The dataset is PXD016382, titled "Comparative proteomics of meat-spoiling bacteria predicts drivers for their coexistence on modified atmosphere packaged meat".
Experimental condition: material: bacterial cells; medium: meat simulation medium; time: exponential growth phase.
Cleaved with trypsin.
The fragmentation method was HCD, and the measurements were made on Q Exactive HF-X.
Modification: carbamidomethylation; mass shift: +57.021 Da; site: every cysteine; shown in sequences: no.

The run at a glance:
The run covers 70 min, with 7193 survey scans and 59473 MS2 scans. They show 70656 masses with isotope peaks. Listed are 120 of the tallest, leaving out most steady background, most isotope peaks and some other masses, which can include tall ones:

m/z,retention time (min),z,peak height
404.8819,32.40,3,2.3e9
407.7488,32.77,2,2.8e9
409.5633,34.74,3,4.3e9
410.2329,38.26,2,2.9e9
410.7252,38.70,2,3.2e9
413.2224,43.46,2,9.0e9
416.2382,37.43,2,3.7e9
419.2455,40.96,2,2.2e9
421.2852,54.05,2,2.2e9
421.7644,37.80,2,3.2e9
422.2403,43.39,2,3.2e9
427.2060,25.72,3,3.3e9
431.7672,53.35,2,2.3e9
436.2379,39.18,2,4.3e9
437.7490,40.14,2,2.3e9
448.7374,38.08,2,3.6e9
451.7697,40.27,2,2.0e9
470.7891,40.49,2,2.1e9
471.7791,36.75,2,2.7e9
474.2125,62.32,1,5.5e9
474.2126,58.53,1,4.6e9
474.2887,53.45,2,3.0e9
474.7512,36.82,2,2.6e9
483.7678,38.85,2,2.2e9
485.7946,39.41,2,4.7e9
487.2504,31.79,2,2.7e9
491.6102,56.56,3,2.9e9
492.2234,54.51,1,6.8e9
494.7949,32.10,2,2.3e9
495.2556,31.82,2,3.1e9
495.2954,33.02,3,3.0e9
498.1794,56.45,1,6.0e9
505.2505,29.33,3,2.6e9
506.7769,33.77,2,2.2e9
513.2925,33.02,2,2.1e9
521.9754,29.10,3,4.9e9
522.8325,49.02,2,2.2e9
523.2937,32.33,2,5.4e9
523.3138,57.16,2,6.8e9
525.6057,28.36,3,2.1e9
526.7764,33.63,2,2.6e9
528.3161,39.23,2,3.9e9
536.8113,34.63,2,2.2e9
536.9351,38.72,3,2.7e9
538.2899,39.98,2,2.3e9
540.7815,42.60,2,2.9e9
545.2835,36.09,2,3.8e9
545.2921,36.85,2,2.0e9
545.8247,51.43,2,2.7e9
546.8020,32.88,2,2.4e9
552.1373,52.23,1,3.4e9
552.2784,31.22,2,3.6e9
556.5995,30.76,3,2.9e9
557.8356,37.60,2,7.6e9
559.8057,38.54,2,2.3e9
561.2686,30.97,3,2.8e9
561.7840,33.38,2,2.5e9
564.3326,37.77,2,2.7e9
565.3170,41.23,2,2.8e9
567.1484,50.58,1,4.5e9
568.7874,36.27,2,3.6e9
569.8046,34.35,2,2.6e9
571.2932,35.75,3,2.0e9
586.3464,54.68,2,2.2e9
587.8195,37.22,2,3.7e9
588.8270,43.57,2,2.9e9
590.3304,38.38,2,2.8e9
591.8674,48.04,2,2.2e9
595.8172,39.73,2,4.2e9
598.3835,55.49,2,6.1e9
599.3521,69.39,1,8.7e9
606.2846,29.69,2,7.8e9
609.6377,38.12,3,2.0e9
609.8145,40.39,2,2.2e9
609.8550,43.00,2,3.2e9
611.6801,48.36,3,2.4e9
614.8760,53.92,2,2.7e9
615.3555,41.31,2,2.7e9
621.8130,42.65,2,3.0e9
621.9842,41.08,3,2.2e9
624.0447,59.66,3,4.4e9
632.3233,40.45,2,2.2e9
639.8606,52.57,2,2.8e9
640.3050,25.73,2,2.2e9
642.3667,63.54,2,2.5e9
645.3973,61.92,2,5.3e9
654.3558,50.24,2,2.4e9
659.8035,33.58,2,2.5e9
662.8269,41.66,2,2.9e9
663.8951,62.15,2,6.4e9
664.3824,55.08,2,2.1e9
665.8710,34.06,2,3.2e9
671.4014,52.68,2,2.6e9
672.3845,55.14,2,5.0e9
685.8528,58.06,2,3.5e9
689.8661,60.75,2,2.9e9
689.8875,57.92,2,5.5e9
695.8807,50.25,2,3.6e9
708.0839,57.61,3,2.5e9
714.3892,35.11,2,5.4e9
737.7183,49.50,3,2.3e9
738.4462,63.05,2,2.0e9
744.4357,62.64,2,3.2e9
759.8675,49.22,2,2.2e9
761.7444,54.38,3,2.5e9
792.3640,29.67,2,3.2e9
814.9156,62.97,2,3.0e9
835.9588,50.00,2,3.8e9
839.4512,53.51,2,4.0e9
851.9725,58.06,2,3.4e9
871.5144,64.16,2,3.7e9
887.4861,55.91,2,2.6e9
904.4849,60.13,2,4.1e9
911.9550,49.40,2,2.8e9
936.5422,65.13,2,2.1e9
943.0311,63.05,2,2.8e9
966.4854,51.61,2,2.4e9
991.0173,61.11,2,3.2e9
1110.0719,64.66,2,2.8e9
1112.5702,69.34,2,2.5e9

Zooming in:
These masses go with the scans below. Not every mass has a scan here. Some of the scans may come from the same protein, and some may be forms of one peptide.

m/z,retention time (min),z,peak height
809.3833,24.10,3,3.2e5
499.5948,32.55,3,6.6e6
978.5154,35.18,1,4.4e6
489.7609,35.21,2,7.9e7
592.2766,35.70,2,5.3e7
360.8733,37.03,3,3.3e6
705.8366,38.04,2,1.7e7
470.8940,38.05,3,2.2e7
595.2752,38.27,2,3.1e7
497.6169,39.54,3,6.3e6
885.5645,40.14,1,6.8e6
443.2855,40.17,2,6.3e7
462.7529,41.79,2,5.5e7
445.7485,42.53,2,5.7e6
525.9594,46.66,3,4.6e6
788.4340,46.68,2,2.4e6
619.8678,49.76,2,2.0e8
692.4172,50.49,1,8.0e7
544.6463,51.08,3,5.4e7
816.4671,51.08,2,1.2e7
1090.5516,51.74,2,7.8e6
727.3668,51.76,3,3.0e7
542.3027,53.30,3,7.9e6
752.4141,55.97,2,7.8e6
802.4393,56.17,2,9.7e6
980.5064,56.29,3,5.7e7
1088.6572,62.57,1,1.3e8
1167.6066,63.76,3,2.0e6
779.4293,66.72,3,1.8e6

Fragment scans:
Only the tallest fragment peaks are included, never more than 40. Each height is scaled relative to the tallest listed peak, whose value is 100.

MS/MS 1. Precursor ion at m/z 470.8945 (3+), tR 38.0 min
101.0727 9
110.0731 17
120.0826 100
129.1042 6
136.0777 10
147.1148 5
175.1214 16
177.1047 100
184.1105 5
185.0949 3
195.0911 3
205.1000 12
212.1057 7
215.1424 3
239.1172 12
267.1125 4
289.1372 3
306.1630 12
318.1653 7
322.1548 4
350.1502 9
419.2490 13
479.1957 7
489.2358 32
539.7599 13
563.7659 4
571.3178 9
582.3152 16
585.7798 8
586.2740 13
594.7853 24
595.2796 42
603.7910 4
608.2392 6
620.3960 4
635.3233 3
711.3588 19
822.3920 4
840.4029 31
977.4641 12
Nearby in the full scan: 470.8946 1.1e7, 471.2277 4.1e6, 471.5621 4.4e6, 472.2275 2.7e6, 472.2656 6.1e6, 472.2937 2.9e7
Peak labels:
Imm-Q	101.0727
Imm-H	110.0731
Imm-F	120.0826
Imm-Y	136.0777
y1	175.1214
a2	177.1047
b2	205.1000
int. TH	239.1172
int. HE	267.1125
y2-NH3	289.1372
y2	306.1630
y3	419.2490
y7^2	489.2358
y8^2	539.7599
y4	582.3152
y9-H2O^2	594.7853
y9-NH3^2	595.2796
y9^2	603.7910
y5	711.3588
y6-H2O	822.3920
y6	840.4029
y7	977.4641
Peptide call: GFQTHEEYLMR
Estimated confidence: 99%
Other possibilities: none
From: Nucleoside deaminase (CKN69_08610, A0A7Z8G528)

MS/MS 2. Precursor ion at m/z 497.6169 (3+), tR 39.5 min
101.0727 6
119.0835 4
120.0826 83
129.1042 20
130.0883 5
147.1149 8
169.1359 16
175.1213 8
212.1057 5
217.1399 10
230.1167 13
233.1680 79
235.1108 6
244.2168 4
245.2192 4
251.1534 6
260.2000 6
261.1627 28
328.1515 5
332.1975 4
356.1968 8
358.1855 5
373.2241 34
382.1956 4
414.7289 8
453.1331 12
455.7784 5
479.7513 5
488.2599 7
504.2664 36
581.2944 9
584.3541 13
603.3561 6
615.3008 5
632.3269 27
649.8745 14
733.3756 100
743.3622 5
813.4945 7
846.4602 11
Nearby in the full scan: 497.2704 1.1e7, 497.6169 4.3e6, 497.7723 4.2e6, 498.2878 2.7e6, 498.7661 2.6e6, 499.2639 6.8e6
Peak labels:
Imm-Q	101.0727
y1-H2O	129.1042
y1-NH3	130.0883
y1	147.1149
b2	251.1534
y2	260.2000
b3	382.1956
y8^2	455.7784
b9-NH3^2	479.7513
b9^2	488.2599
b5	581.2944
y5	603.3561
y7	813.4945
Peptide call: LHMAQPPLSQQLK
Estimated confidence: 90%
Other possibilities: none
From: LysR family transcriptional regulator (CKN69_09200, A0A2R8A3F6)

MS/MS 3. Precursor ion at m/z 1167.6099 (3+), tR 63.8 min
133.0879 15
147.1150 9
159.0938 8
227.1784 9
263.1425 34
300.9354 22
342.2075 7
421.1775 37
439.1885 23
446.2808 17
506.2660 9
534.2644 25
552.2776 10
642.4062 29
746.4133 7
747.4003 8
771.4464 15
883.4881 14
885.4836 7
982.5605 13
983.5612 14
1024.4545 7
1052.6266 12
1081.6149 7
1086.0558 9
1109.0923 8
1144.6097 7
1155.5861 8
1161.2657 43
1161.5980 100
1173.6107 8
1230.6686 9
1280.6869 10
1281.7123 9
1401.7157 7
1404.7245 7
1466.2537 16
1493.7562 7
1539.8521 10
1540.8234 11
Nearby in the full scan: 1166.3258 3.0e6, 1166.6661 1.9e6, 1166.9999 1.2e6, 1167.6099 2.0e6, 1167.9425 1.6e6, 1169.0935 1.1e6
Peak labels:
y1	147.1150
Imm-W	159.0938
b4-NH3	439.1885
y3	446.2808
b5-NH3	552.2776
y5	642.4062
y6	771.4464
b9-NH3	1024.4545
y18^2	1109.0923
y9-NH3	1144.6097
precursor-H2O^3	1161.2657
precursor-NH3^3	1161.5980
y19^2	1173.6107
y21^2	1280.6869
y23^2	1401.7157
y11	1404.7245
y24^2	1466.2537
Peptide call: QPETIENQTLENLTNEIKENYQVEPVWLK isolated at M+1
Estimated confidence: 90%
Other possibilities: none
From: Adenine DNA glycosylase (mutY, A0A7Z8D1N1)

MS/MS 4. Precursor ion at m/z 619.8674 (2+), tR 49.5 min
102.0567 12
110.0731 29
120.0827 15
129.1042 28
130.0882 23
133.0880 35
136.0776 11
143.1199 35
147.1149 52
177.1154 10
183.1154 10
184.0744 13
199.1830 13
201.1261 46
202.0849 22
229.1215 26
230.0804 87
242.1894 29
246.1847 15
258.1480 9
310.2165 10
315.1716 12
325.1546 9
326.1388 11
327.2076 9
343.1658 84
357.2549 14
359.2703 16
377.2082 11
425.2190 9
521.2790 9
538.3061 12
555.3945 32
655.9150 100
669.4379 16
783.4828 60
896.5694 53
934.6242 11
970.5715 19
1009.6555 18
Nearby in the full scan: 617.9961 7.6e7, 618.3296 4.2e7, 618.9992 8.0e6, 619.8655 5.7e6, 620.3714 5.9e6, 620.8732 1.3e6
Peak labels:
y1-H2O	129.1042
y1-NH3	130.0882
y1	147.1149
int. DL-CO	201.1261
a2	202.0849
int. DL	229.1215
b2	230.0804
y2	246.1847
int. PVL	310.2165
a3	315.1716
b3-H2O	325.1546
b3-NH3	326.1388
b3	343.1658
y3	359.2703
int. NNPV	425.2190
y5	555.3945
y6	669.4379
y7	783.4828
y8	896.5694
y9	1009.6555
Peptide call: NDLLNNPVLVK
Estimated confidence: 99%
Other possibilities: none
From: Aldo/keto reductase (CKN69_08495, A0A7Z8CY08)

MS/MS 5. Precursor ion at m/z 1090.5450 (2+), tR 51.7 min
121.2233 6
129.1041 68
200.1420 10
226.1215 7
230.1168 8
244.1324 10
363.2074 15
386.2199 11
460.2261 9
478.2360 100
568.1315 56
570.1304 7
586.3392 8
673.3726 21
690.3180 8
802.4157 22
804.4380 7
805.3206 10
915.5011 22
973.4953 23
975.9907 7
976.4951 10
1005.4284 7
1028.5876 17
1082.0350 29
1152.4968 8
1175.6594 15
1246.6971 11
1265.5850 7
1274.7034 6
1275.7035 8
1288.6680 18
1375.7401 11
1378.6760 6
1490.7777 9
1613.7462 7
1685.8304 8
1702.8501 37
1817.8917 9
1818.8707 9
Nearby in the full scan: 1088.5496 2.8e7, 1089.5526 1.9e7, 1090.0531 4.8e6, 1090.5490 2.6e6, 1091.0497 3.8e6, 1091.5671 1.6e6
Peak labels:
int. AK	200.1420
y2	230.1168
int. KD	244.1324
b3	363.2074
y3	386.2199
b4-H2O	460.2261
b4	478.2360
y5	586.3392
y6	673.3726
b6	690.3180
y7	802.4157
y8	915.5011
y17^2	973.4953
b17^2	975.9907
b17^2+i	976.4951
b9	1005.4284
y9	1028.5876
precursor-NH3^2	1082.0350
b10	1152.4968
y10	1175.6594
y11	1246.6971
b11	1265.5850
y12	1375.7401
b12	1378.6760
y13	1490.7777
y15-NH3	1685.8304
y15	1702.8501
y16	1817.8917
Peptide call: YAKDPDDEAFLLESSIRPN
Estimated confidence: 99%
Other possibilities: none
From: Aldo/keto reductase (CKN69_08495, A0A7Z8CY08)

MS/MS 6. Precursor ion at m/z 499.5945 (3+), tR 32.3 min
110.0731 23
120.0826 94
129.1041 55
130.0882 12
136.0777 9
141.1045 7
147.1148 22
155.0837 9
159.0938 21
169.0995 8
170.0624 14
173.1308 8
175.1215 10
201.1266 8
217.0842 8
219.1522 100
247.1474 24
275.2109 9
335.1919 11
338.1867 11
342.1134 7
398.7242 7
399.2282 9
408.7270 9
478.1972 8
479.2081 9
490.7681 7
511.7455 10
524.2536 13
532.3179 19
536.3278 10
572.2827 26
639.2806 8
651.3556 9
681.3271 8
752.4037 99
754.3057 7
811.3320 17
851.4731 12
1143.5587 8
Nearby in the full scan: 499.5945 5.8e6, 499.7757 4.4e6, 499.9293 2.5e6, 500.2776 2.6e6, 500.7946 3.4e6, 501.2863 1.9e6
Peak labels:
Imm-H	110.0731
Imm-F	120.0826
y1-H2O	129.1041
y1-NH3	130.0882
y1	147.1148
b2-NH3	169.0995
y7^2	335.1919
y8^2	408.7270
b10^2	511.7455
y6	532.3179
y11^2	572.2827
b7	681.3271
y11	1143.5587
Peptide call: KGPAPDDFHGIAGSK
Estimated confidence: 90%
Other possibilities: none
From: LysR family transcriptional regulator (CKN69_09200, A0A2R8A3F6)
Apparently also in the isolation window: FVTDNFKK/2 at m/z 499.78, with b2 247.1474, y2 275.2109, y4 536.3278, y5 651.3556, y6 752.4037, y7 851.4731

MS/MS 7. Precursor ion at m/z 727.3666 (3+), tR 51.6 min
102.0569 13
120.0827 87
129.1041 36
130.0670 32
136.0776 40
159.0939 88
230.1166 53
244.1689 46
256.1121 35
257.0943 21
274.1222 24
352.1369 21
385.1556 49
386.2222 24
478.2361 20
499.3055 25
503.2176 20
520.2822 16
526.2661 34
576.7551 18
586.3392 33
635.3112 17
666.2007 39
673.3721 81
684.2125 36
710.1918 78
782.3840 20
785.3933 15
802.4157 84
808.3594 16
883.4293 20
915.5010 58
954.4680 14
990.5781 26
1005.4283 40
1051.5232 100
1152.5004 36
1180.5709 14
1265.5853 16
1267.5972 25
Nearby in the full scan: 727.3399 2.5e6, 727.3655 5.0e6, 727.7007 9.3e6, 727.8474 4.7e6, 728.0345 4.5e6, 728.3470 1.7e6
The same neutral mass as scan 5, at another charge and at about the same time. Recurring here: that scan's b10, b11, y2, y3, y5, y6, y7 and y8.
Peak labels:
Imm-E	102.0569
Imm-F	120.0827
Imm-Y	136.0776
y2	230.1166
y3	386.2222
b4	478.2361
y4	499.3055
b9^2	503.2176
b10^2	576.7551
y5	586.3392
y6	673.3721
y7-NH3	785.3933
y7	802.4157
y8	915.5010
b9	1005.4283
b10	1152.5004
b11	1265.5853
Peptide call: YAKDPDDEAFLLESSIRPN
Estimated confidence: 99%
Other possibilities: none
From: Aldo/keto reductase (CKN69_08495, A0A7Z8CY08)

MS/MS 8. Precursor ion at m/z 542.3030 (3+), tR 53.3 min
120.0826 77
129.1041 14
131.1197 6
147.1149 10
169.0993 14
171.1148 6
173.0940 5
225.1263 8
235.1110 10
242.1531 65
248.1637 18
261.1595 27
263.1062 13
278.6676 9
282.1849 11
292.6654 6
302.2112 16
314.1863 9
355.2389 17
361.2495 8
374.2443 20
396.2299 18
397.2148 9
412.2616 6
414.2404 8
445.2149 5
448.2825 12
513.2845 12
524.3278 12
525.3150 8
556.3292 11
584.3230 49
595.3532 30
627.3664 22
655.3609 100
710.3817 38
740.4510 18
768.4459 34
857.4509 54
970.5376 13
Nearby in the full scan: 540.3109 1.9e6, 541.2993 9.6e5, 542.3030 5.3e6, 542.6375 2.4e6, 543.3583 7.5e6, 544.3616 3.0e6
Peak labels:
Imm-F	120.0826
y1-H2O	129.1041
y1	147.1149
int. FS	235.1110
y2	248.1637
int. FD	263.1062
b5^2	292.6654
y3	361.2495
y4	448.2825
b4	513.2845
a5	556.3292
b5	584.3230
y5	595.3532
a6	627.3664
b6	655.3609
y6	710.3817
a7	740.4510
b7	768.4459
y7	857.4509
y8	970.5376
Peptide call: IRENAAIFDFSLTK
Estimated confidence: 99%
Other possibilities: none
From: Aldo/keto reductase (CKN69_08495, A0A7Z8CY08)

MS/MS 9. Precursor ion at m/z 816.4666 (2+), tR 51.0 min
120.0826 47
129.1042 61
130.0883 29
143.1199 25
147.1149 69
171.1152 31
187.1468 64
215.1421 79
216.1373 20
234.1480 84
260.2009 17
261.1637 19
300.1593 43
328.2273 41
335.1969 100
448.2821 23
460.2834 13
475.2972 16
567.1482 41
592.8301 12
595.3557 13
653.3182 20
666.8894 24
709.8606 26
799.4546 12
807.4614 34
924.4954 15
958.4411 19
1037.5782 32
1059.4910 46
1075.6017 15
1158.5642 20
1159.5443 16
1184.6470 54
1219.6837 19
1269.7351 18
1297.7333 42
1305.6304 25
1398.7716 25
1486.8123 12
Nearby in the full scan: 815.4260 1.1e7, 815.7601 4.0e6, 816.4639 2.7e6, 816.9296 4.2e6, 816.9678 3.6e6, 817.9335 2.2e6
Peak labels:
Imm-F	120.0826
y1-H2O	129.1042
y1-NH3	130.0883
a2	143.1199
y1	147.1149
b2	171.1152
y2-H2O	216.1373
y2	234.1480
int. IF	261.1637
b3	300.1593
y3	335.1969
y4	448.2821
b10^2	592.8301
y5	595.3557
y11^2	666.8894
precursor-H2O^2	807.4614
b8	924.4954
b9	1037.5782
b10	1184.6470
y10	1219.6837
a11	1269.7351
b11	1297.7333
b12	1398.7716
Peptide call: GLEIPREEIFITSK
Estimated confidence: 99%
Other possibilities: none
From: a variant or close relative of Aldo/keto reductase (CKN69_08495, A0A7Z8CY08)
Apparently also in the isolation window: TIIFVTHDMDEALK/2 at m/z 816.93, with b2 215.1421, y2 260.2009, b3 328.2273, y4 460.2834, b4 475.2972, y8 958.4411, y9 1059.4910, y10 1158.5642, y11 1305.6304

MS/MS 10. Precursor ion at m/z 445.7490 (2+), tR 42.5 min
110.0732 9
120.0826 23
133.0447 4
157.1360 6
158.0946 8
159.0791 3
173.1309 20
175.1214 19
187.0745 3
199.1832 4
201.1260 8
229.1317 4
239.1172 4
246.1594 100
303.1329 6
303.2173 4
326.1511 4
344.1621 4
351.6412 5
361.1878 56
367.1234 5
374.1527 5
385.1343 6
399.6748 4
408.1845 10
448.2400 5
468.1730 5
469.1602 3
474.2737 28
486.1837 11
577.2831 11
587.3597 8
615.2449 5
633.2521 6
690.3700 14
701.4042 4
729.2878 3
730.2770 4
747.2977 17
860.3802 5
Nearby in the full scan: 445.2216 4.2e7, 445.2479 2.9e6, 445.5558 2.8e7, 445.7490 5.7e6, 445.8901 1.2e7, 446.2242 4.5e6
Peak labels:
Imm-C(cam)	133.0447
y1-NH3	158.0946
a2	173.1309
y1	175.1214
b2	201.1260
y3	448.2400
y4	577.2831
y5	690.3700
Peptide call: SLIELCR
Estimated confidence: 95%
Other possibilities: none
From: TetR family transcriptional regulator (CKN69_12295, A0A5F0MCU6)
Apparently also in the isolation window: CSHTFNLLDAR/3 at m/z 445.22, with y2 246.1594, y3 361.1878, b3 385.1343, y4 474.2737, b4 486.1837, y5 587.3597, b5 633.2521, y6 701.4042, b6 747.2977, b7 860.3802

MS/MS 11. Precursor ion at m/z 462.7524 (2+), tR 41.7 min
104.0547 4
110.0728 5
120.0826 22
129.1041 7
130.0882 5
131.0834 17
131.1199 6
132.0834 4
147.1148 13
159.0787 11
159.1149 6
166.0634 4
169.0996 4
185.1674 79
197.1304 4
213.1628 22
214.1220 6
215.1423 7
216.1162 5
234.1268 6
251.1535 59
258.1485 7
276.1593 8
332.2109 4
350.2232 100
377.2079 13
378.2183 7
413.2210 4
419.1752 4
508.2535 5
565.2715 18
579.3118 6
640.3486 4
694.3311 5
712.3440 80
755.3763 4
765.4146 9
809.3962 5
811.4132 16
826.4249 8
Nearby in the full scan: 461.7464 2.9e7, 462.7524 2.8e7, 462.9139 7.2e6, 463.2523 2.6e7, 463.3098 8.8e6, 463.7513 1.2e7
Peak labels:
Imm-M	104.0547
Imm-F	120.0826
y1-H2O	129.1041
y1-NH3	130.0882
y1	147.1148
a2	185.1674
b2	213.1628
y2-H2O	258.1485
y2	276.1593
y3	377.2079
y4	508.2535
y5	565.2715
y6-H2O	694.3311
y6	712.3440
y7	811.4132
Peptide call: IVFGMTEK
Estimated confidence: 99%
Other possibilities: none
From: Nucleoside deaminase (CKN69_08610, A0A7Z8G528)

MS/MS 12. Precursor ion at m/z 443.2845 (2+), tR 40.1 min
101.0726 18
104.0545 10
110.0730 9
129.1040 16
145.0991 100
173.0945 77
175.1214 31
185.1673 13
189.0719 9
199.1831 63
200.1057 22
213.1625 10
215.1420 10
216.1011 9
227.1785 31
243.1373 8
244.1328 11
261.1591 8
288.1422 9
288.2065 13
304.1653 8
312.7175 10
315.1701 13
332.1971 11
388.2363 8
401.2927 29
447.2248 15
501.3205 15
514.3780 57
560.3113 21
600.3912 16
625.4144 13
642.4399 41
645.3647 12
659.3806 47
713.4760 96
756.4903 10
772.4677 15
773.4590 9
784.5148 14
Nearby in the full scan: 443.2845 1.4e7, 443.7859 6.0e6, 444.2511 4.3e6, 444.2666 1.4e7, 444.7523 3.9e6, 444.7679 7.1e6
Peak labels:
Imm-Q	101.0726
a2	145.0991
b2	173.0945
y1	175.1214
int. II-CO	199.1831
int. AQ	200.1057
int. II	227.1785
b3	244.1328
y2	288.2065
y3	401.2927
y4	514.3780
y5-NH3	625.4144
y5	642.4399
y6	713.4760
y7	784.5148
Peptide call: TAAQIILR
Estimated confidence: 99%
Other possibilities: none
From: Aldo/keto reductase (CKN69_08495, A0A7Z8CY08)

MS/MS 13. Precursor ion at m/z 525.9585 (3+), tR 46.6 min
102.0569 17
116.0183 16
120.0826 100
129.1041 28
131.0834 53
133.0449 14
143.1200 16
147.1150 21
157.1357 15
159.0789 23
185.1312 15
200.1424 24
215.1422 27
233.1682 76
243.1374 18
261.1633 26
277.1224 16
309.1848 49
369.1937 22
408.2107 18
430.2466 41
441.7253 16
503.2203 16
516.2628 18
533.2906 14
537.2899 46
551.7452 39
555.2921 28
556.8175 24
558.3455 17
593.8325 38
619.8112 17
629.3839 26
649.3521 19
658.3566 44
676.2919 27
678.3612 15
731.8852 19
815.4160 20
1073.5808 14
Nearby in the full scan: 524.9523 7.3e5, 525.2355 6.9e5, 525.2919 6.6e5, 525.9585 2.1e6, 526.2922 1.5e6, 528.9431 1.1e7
Peak labels:
Imm-E	102.0569
Imm-F	120.0826
int. AS-CO	131.0834
int. IA-CO	157.1357
int. AS	159.0789
int. IA	185.1312
int. AK	200.1424
int. EI-CO	215.1422
a2	233.1682
int. EI	243.1374
b2	261.1633
int. FE	277.1224
y4	430.2466
y10^2	537.2899
y5	558.3455
y11^2	593.8325
y6	629.3839
y12-H2O^2	649.3521
y12^2	658.3566
y13^2	731.8852
y10	1073.5808
Peptide call: LFEISEDIAKPASR
Estimated confidence: 99%
Other possibilities: none
From: Adenine DNA glycosylase (mutY, A0A7Z8D1N1)

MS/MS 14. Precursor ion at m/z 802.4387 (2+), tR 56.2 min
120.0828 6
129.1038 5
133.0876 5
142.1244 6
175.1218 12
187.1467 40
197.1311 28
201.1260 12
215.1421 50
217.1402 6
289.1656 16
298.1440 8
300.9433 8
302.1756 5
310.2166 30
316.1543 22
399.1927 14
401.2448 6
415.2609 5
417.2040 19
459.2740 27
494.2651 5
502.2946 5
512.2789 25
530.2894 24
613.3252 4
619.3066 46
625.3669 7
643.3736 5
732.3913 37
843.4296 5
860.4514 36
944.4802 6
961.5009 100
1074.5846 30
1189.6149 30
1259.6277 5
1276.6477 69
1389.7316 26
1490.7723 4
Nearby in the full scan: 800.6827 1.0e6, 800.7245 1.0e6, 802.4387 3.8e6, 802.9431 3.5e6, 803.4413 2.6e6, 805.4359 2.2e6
Peak labels:
y1	175.1218
a2	187.1467
b2-H2O	197.1311
int. IS	201.1260
b2	215.1421
y2	289.1656
int. ISD-H2O	298.1440
int. TIS	302.1756
b3-H2O	310.2166
int. ISD	316.1543
b4	415.2609
int. TISD	417.2040
y4	459.2740
a5	502.2946
b5-H2O	512.2789
b5	530.2894
y5	619.3066
b6-H2O	625.3669
b6	643.3736
y6	732.3913
y7-NH3	843.4296
y7	860.4514
y8-NH3	944.4802
y8	961.5009
y9	1074.5846
y10	1189.6149
y11-NH3	1259.6277
y11	1276.6477
y12	1389.7316
y13	1490.7723
Peptide call: ITISDITQLCGLNR
Estimated confidence: 99%
Other possibilities: none
From: TetR family transcriptional regulator (CKN69_12295, A0A5F0MCU6)

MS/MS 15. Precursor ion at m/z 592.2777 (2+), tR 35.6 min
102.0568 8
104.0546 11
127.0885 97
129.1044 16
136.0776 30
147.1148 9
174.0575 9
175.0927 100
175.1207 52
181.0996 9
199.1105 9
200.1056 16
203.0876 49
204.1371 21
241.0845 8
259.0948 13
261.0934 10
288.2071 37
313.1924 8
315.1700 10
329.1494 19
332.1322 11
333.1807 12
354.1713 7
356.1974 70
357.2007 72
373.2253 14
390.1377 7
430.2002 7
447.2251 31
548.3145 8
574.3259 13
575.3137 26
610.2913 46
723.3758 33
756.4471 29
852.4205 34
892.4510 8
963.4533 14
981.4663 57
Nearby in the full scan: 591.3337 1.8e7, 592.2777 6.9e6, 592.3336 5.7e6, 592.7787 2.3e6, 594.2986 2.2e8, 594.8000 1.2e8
Peak labels:
Imm-E	102.0568
Imm-M	104.0546
y1-H2O	129.1044
Imm-Y	136.0776
y1	147.1148
a2	175.0927
b2	203.0876
y2	204.1371
int. EE-H2O	241.0845
int. EE	259.0948
int. ME	261.0934
y3-H2O	315.1700
b3	332.1322
y3	333.1807
int. MEE	390.1377
y4-NH3	430.2002
y4	447.2251
y5	610.2913
y6	723.3758
y7	852.4205
y8-H2O	963.4533
y8	981.4663
Peptide call: AMEELYNEGK
Estimated confidence: 99%
Other possibilities: none
From: Aldo/keto reductase (CKN69_08495, A0A7Z8CY08)

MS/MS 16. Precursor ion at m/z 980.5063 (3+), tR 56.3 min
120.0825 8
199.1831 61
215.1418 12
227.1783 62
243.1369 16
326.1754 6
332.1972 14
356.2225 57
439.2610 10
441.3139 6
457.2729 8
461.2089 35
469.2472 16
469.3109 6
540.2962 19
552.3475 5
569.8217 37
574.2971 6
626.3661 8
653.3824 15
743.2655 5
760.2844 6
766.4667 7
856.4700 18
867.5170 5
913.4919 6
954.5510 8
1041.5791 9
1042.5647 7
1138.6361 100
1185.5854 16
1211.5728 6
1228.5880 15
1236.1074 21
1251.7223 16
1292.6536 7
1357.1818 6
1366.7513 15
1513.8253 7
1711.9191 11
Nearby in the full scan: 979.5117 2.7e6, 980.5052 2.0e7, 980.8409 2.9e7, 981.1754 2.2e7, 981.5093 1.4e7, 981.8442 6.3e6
Peak labels:
Imm-F	120.0825
a2	199.1831
int. LT	215.1418
b2	227.1783
int. LE	243.1369
int. DLP	326.1754
y3	332.1972
b3	356.2225
a4	441.3139
int. LELT	457.2729
int. PTFD	461.2089
b4	469.3109
y5	540.2962
b5-H2O	552.3475
y11^2	569.8217
int. PTFDL	574.2971
y12^2	626.3661
y6	653.3824
y7	766.4667
y16^2	856.4700
y8	867.5170
y17^2	913.4919
y9	954.5510
y10	1041.5791
y11	1138.6361
y22^2	1185.5854
b11	1228.5880
y23^2	1236.1074
y12	1251.7223
y24^2	1292.6536
y25^2	1357.1818
y13	1366.7513
y14	1513.8253
y16	1711.9191
Peptide call: LLELTGDDEQNPTFDLPSSTILAHGQK
Estimated confidence: 99%
Other possibilities: none
From: Nucleoside deaminase (CKN69_08610, A0A7Z8G528)

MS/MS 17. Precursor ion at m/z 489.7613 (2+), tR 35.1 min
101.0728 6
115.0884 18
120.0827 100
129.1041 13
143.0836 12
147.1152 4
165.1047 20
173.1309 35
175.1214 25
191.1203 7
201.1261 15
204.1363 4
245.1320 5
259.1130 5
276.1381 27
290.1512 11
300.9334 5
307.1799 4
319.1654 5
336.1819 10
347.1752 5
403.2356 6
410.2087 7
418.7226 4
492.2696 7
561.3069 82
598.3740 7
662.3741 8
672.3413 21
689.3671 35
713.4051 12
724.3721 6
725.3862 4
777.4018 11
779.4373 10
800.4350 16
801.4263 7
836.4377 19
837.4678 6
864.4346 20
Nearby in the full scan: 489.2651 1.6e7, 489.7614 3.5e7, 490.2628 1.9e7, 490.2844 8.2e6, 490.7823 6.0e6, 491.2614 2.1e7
Peak labels:
Imm-Q	101.0728
a2	115.0884
Imm-F	120.0827
b2	143.0836
y1	175.1214
int. FQ	276.1381
b3	290.1512
y6-H2O^2	336.1819
int. AFQ	347.1752
y3	403.2356
y7-NH3^2	410.2087
y7^2	418.7226
y5	561.3069
b7-NH3	672.3413
b7	689.3671
y7	836.4377
Peptide call: AAFQASIDR
Estimated confidence: 99%
Other possibilities: none
From: Aldo/keto reductase (CKN69_08495, A0A7Z8CY08)
Apparently also in the isolation window: ISDGLM[+15.9949]VAR/2 at m/z 489.26, with b2 201.1261, y4 492.2696, y6 662.3741, y7 777.4018, y8 864.4346

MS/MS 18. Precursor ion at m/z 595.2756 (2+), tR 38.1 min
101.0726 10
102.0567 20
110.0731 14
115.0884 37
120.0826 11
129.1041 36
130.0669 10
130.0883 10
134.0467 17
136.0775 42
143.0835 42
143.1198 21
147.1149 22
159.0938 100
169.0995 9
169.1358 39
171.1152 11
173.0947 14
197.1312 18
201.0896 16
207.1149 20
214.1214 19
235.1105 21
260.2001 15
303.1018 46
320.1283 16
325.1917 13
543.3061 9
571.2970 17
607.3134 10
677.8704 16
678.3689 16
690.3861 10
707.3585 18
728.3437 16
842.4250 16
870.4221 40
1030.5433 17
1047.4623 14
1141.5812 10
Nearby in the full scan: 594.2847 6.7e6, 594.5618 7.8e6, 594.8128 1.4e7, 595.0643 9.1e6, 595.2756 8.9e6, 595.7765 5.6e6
Peak labels:
Imm-E	102.0567
Imm-H	110.0731
a2	115.0884
y1	134.0467
Imm-Y	136.0775
b2	143.0835
int. AV-CO	143.1198
Imm-W	159.0938
int. AV	171.1152
b3	214.1214
y2	320.1283
b8	707.3585
a9	842.4250
b9	870.4221
y9	1047.4623
Peptide call: AAAAVHEGYWD
Estimated confidence: 99%
Other possibilities: none
From: Nucleoside deaminase (CKN69_08610, A0A7Z8G528)

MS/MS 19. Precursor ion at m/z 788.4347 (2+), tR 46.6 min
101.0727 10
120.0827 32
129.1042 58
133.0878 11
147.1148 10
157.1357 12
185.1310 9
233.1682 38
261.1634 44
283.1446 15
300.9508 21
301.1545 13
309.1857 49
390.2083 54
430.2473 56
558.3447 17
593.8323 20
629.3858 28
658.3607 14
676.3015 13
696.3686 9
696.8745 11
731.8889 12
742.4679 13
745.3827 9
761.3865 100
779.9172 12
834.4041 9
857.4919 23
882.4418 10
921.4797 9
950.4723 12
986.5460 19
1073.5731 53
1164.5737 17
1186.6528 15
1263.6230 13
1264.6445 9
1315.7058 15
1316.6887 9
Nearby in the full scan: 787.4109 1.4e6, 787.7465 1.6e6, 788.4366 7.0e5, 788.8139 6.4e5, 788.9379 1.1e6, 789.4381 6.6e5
The same neutral mass as scan 13, at another charge and at about the same time. Shared peaks include scan 13's b2, y4, y5, y6, y10, y11^2, y12^2 and y13^2.
Peak labels:
Imm-F	120.0827
int. IA-CO	157.1357
int. IA	185.1310
a2	233.1682
b2	261.1634
b3	390.2083
y4	430.2473
y5	558.3447
y11^2	593.8323
y6	629.3858
y12^2	658.3607
y13^2	731.8889
y7	742.4679
precursor-NH3^2	779.9172
b7	834.4041
y8	857.4919
y9	986.5460
y10	1073.5731
y11	1186.6528
y12	1315.7058
Peptide call: LFEISEDIAKPASR
Estimated confidence: 99%
Other possibilities: none
From: Adenine DNA glycosylase (mutY, A0A7Z8D1N1)

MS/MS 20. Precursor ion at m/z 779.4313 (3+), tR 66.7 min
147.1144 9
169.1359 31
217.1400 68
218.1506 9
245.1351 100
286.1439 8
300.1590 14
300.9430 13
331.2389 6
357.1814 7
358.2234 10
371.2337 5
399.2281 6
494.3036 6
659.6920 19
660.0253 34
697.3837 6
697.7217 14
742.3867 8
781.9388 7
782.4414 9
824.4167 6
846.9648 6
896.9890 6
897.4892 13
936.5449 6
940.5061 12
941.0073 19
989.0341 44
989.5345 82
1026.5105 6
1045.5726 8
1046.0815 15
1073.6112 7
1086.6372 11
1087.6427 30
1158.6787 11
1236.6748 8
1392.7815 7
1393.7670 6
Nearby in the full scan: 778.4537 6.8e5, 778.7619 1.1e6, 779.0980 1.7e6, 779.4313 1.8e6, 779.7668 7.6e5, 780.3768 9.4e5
Peak labels:
y1	147.1144
a2	217.1400
y2	218.1506
b2	245.1351
int. PST	286.1439
int. EGL	300.1590
y3	331.2389
int. EGLG	357.1814
b3	358.2234
int. LPST	399.2281
y4	494.3036
y18^3	659.6920
y18^3+i	660.0253
y19^3	697.3837
y19^3+i	697.7217
y14^2	781.9388
y14^2+i	782.4414
y16^2	896.9890
y16^2+i	897.4892
y8	936.5449
y17^2	940.5061
y17^2+i	941.0073
y18^2	989.0341
y18^2+i	989.5345
y19^2	1045.5726
y19^2+i	1046.0815
y9	1073.6112
y10	1236.6748
y12	1392.7815
Peptide call: LMLPSTEGLGVYHSIIEYLAK isolated at M+2
Estimated confidence: 99%
Other possibilities: none
From: LysR family transcriptional regulator (CKN69_09200, A0A2R8A3F6)

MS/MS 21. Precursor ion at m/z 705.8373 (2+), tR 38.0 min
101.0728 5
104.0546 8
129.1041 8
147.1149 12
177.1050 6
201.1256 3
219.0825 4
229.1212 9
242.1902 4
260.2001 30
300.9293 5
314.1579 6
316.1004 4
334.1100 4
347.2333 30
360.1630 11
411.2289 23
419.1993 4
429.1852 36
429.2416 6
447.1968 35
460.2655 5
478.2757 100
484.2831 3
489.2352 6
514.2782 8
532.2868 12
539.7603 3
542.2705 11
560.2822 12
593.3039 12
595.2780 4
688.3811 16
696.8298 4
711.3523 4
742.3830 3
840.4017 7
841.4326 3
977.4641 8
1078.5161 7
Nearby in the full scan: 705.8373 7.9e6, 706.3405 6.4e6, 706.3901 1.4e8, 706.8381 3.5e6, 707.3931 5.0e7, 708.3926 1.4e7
The same neutral mass as scan 1, in a different charge state and at about the same time. The peaks in common include that scan's y5, y6, y7, y7^2 and y8^2.
Peak labels:
Imm-Q	101.0728
Imm-M	104.0546
a2	177.1050
y7^2	489.2352
y8^2	539.7603
y9-NH3^2	595.2780
precursor-H2O^2	696.8298
y5	711.3523
y6	840.4017
y7	977.4641
y8	1078.5161
Peptide call: GFQTHEEYLMR
Estimated confidence: 90%
Other possibilities: none
From: Nucleoside deaminase (CKN69_08610, A0A7Z8G528)

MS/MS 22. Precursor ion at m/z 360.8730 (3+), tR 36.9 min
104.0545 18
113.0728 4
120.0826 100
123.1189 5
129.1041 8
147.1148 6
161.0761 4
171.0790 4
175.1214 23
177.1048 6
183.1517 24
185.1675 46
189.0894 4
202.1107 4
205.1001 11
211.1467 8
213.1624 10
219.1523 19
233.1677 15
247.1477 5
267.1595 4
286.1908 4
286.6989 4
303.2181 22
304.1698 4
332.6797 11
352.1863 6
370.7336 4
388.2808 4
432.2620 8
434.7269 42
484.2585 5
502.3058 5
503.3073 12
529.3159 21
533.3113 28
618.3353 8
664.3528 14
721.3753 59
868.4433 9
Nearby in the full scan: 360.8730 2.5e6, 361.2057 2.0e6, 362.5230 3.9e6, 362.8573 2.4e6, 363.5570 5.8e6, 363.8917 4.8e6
Relative to scan 11, this peptide measures about 156.11 Da heavier. The peaks in common include scan 11's b2. Moved by the same mass: that scan's y1 to 303.2181 (y2 here), y2 to 432.2620 (y3 here), y3 to 533.3113 (y4 here), y4 to 664.3528 (y5 here), y5 to 721.3753 (y6 here).
Peak labels:
Imm-M	104.0545
Imm-F	120.0826
y1	175.1214
int. FG-CO	177.1048
a2	185.1675
int. FG	205.1001
b2	213.1624
int. VF-CO	219.1523
int. VF	247.1477
y4^2	267.1595
y2-NH3	286.1908
y2	303.2181
int. VFG	304.1698
y5^2	332.6797
y6-H2O^2	352.1863
y3	432.2620
y7^2	434.7269
y8^2	484.2585
y4	533.3113
y5	664.3528
y6	721.3753
y7	868.4433
Peptide call: IVFGMTEKR
Estimated confidence: 99%
Other possibilities: none
From: Nucleoside deaminase (CKN69_08610, A0A7Z8G528)

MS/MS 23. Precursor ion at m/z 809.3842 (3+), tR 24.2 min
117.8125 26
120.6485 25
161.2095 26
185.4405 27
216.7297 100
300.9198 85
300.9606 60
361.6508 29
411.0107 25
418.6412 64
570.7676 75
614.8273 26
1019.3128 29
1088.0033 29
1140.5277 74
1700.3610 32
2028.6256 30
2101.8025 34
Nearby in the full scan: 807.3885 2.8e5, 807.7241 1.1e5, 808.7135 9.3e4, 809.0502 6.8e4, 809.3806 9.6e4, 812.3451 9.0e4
Peak labels: no assignments
Peptide call: no peptide assigned

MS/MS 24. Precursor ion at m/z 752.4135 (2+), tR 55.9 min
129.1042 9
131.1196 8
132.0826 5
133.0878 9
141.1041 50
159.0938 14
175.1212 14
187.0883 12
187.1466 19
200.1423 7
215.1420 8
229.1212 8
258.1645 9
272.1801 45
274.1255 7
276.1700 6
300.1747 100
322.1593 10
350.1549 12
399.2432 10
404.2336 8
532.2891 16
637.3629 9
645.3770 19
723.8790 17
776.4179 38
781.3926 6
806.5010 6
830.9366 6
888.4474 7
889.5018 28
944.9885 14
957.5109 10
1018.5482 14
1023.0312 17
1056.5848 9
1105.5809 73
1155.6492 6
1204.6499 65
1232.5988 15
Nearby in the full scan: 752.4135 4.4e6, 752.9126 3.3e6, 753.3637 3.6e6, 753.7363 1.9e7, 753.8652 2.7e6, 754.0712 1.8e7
Peak labels:
Imm-W	159.0938
y1	175.1212
a2	272.1801
y2	276.1700
b2	300.1747
b3	399.2432
y3	404.2336
y4	532.2891
y5	645.3770
y6	776.4179
y7	889.5018
y8	1018.5482
y9	1105.5809
y10	1204.6499
Peptide call: IWVSEIMLQQTR
Estimated confidence: 99%
Other possibilities: none
From: Adenine DNA glycosylase (mutY, A0A7Z8D1N1)

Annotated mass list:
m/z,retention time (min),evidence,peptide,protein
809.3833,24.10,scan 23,unknown,-
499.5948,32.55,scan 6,KGPAPDDFHGIAGSK,LysR family transcriptional regulator (A0A2R8A3F6)
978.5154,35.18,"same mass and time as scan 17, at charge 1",AAFQASIDR,Aldo/keto reductase (A0A7Z8CY08)
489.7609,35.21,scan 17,AAFQASIDR,Aldo/keto reductase (A0A7Z8CY08)
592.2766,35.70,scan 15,AMEELYNEGK,Aldo/keto reductase (A0A7Z8CY08)
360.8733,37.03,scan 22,IVFGMTEKR,Nucleoside deaminase (A0A7Z8G528)
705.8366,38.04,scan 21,GFQTHEEYLMR,Nucleoside deaminase (A0A7Z8G528)
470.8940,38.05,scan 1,GFQTHEEYLMR,Nucleoside deaminase (A0A7Z8G528)
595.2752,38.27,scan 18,AAAAVHEGYWD,Nucleoside deaminase (A0A7Z8G528)
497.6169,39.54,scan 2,LHMAQPPLSQQLK,LysR family transcriptional regulator (A0A2R8A3F6)
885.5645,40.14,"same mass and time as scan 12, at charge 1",TAAQIILR,Aldo/keto reductase (A0A7Z8CY08)
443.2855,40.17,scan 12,TAAQIILR,Aldo/keto reductase (A0A7Z8CY08)
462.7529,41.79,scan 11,IVFGMTEK,Nucleoside deaminase (A0A7Z8G528)
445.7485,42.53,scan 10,SLIELCR,TetR family transcriptional regulator (A0A5F0MCU6)
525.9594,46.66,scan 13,LFEISEDIAKPASR,mutY
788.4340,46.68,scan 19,LFEISEDIAKPASR,mutY
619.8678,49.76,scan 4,NDLLNNPVLVK,Aldo/keto reductase (A0A7Z8CY08)
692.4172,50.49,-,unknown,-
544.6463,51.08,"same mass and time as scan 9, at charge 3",GLEIPREEIFITSK,a variant or close relative of Aldo/keto reductase (A0A7Z8CY08)
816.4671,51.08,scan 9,GLEIPREEIFITSK,a variant or close relative of Aldo/keto reductase (A0A7Z8CY08)
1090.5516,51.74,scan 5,YAKDPDDEAFLLESSIRPN,Aldo/keto reductase (A0A7Z8CY08)
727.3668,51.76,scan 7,YAKDPDDEAFLLESSIRPN,Aldo/keto reductase (A0A7Z8CY08)
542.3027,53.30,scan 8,IRENAAIFDFSLTK,Aldo/keto reductase (A0A7Z8CY08)
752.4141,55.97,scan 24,IWVSEIMLQQTR,mutY
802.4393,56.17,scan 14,ITISDITQLCGLNR,TetR family transcriptional regulator (A0A5F0MCU6)
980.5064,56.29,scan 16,LLELTGDDEQNPTFDLPSSTILAHGQK,Nucleoside deaminase (A0A7Z8G528)
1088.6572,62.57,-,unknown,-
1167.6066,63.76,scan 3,QPETIENQTLENLTNEIKENYQVEPVWLK isolated at M+1,mutY
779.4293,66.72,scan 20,LMLPSTEGLGVYHSIIEYLAK isolated at M+2,LysR family transcriptional regulator (A0A2R8A3F6)

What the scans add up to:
- Scans 1, 11, 16, 18, 21 and 22: 5 peptides of Nucleoside deaminase (CKN69_08610, A0A7Z8G528). These scans cover residues 2-12, 101-136 and 150-160 of its 160 residues.
- Scans 2, 6 and 20: 3 peptides of LysR family transcriptional regulator (CKN69_09200, A0A2R8A3F6). These scans cover residues 25-37 and 174-209 of its 290 residues.
- Scans 3, 13, 19 and 24: 3 peptides of Adenine DNA glycosylase (mutY, A0A7Z8D1N1). These scans cover residues 42-53, 157-170 and 294-322 of its 389 residues.
- Scans 4, 5, 7, 8, 9, 12, 15 and 17: 7 peptides of Aldo/keto reductase (CKN69_08495, A0A7Z8CY08) or of its close relatives.
- Scans 10 and 14: 2 peptides of TetR family transcriptional regulator (CKN69_12295, A0A5F0MCU6). These scans cover residues 14-20 and 27-40 of its 188 residues.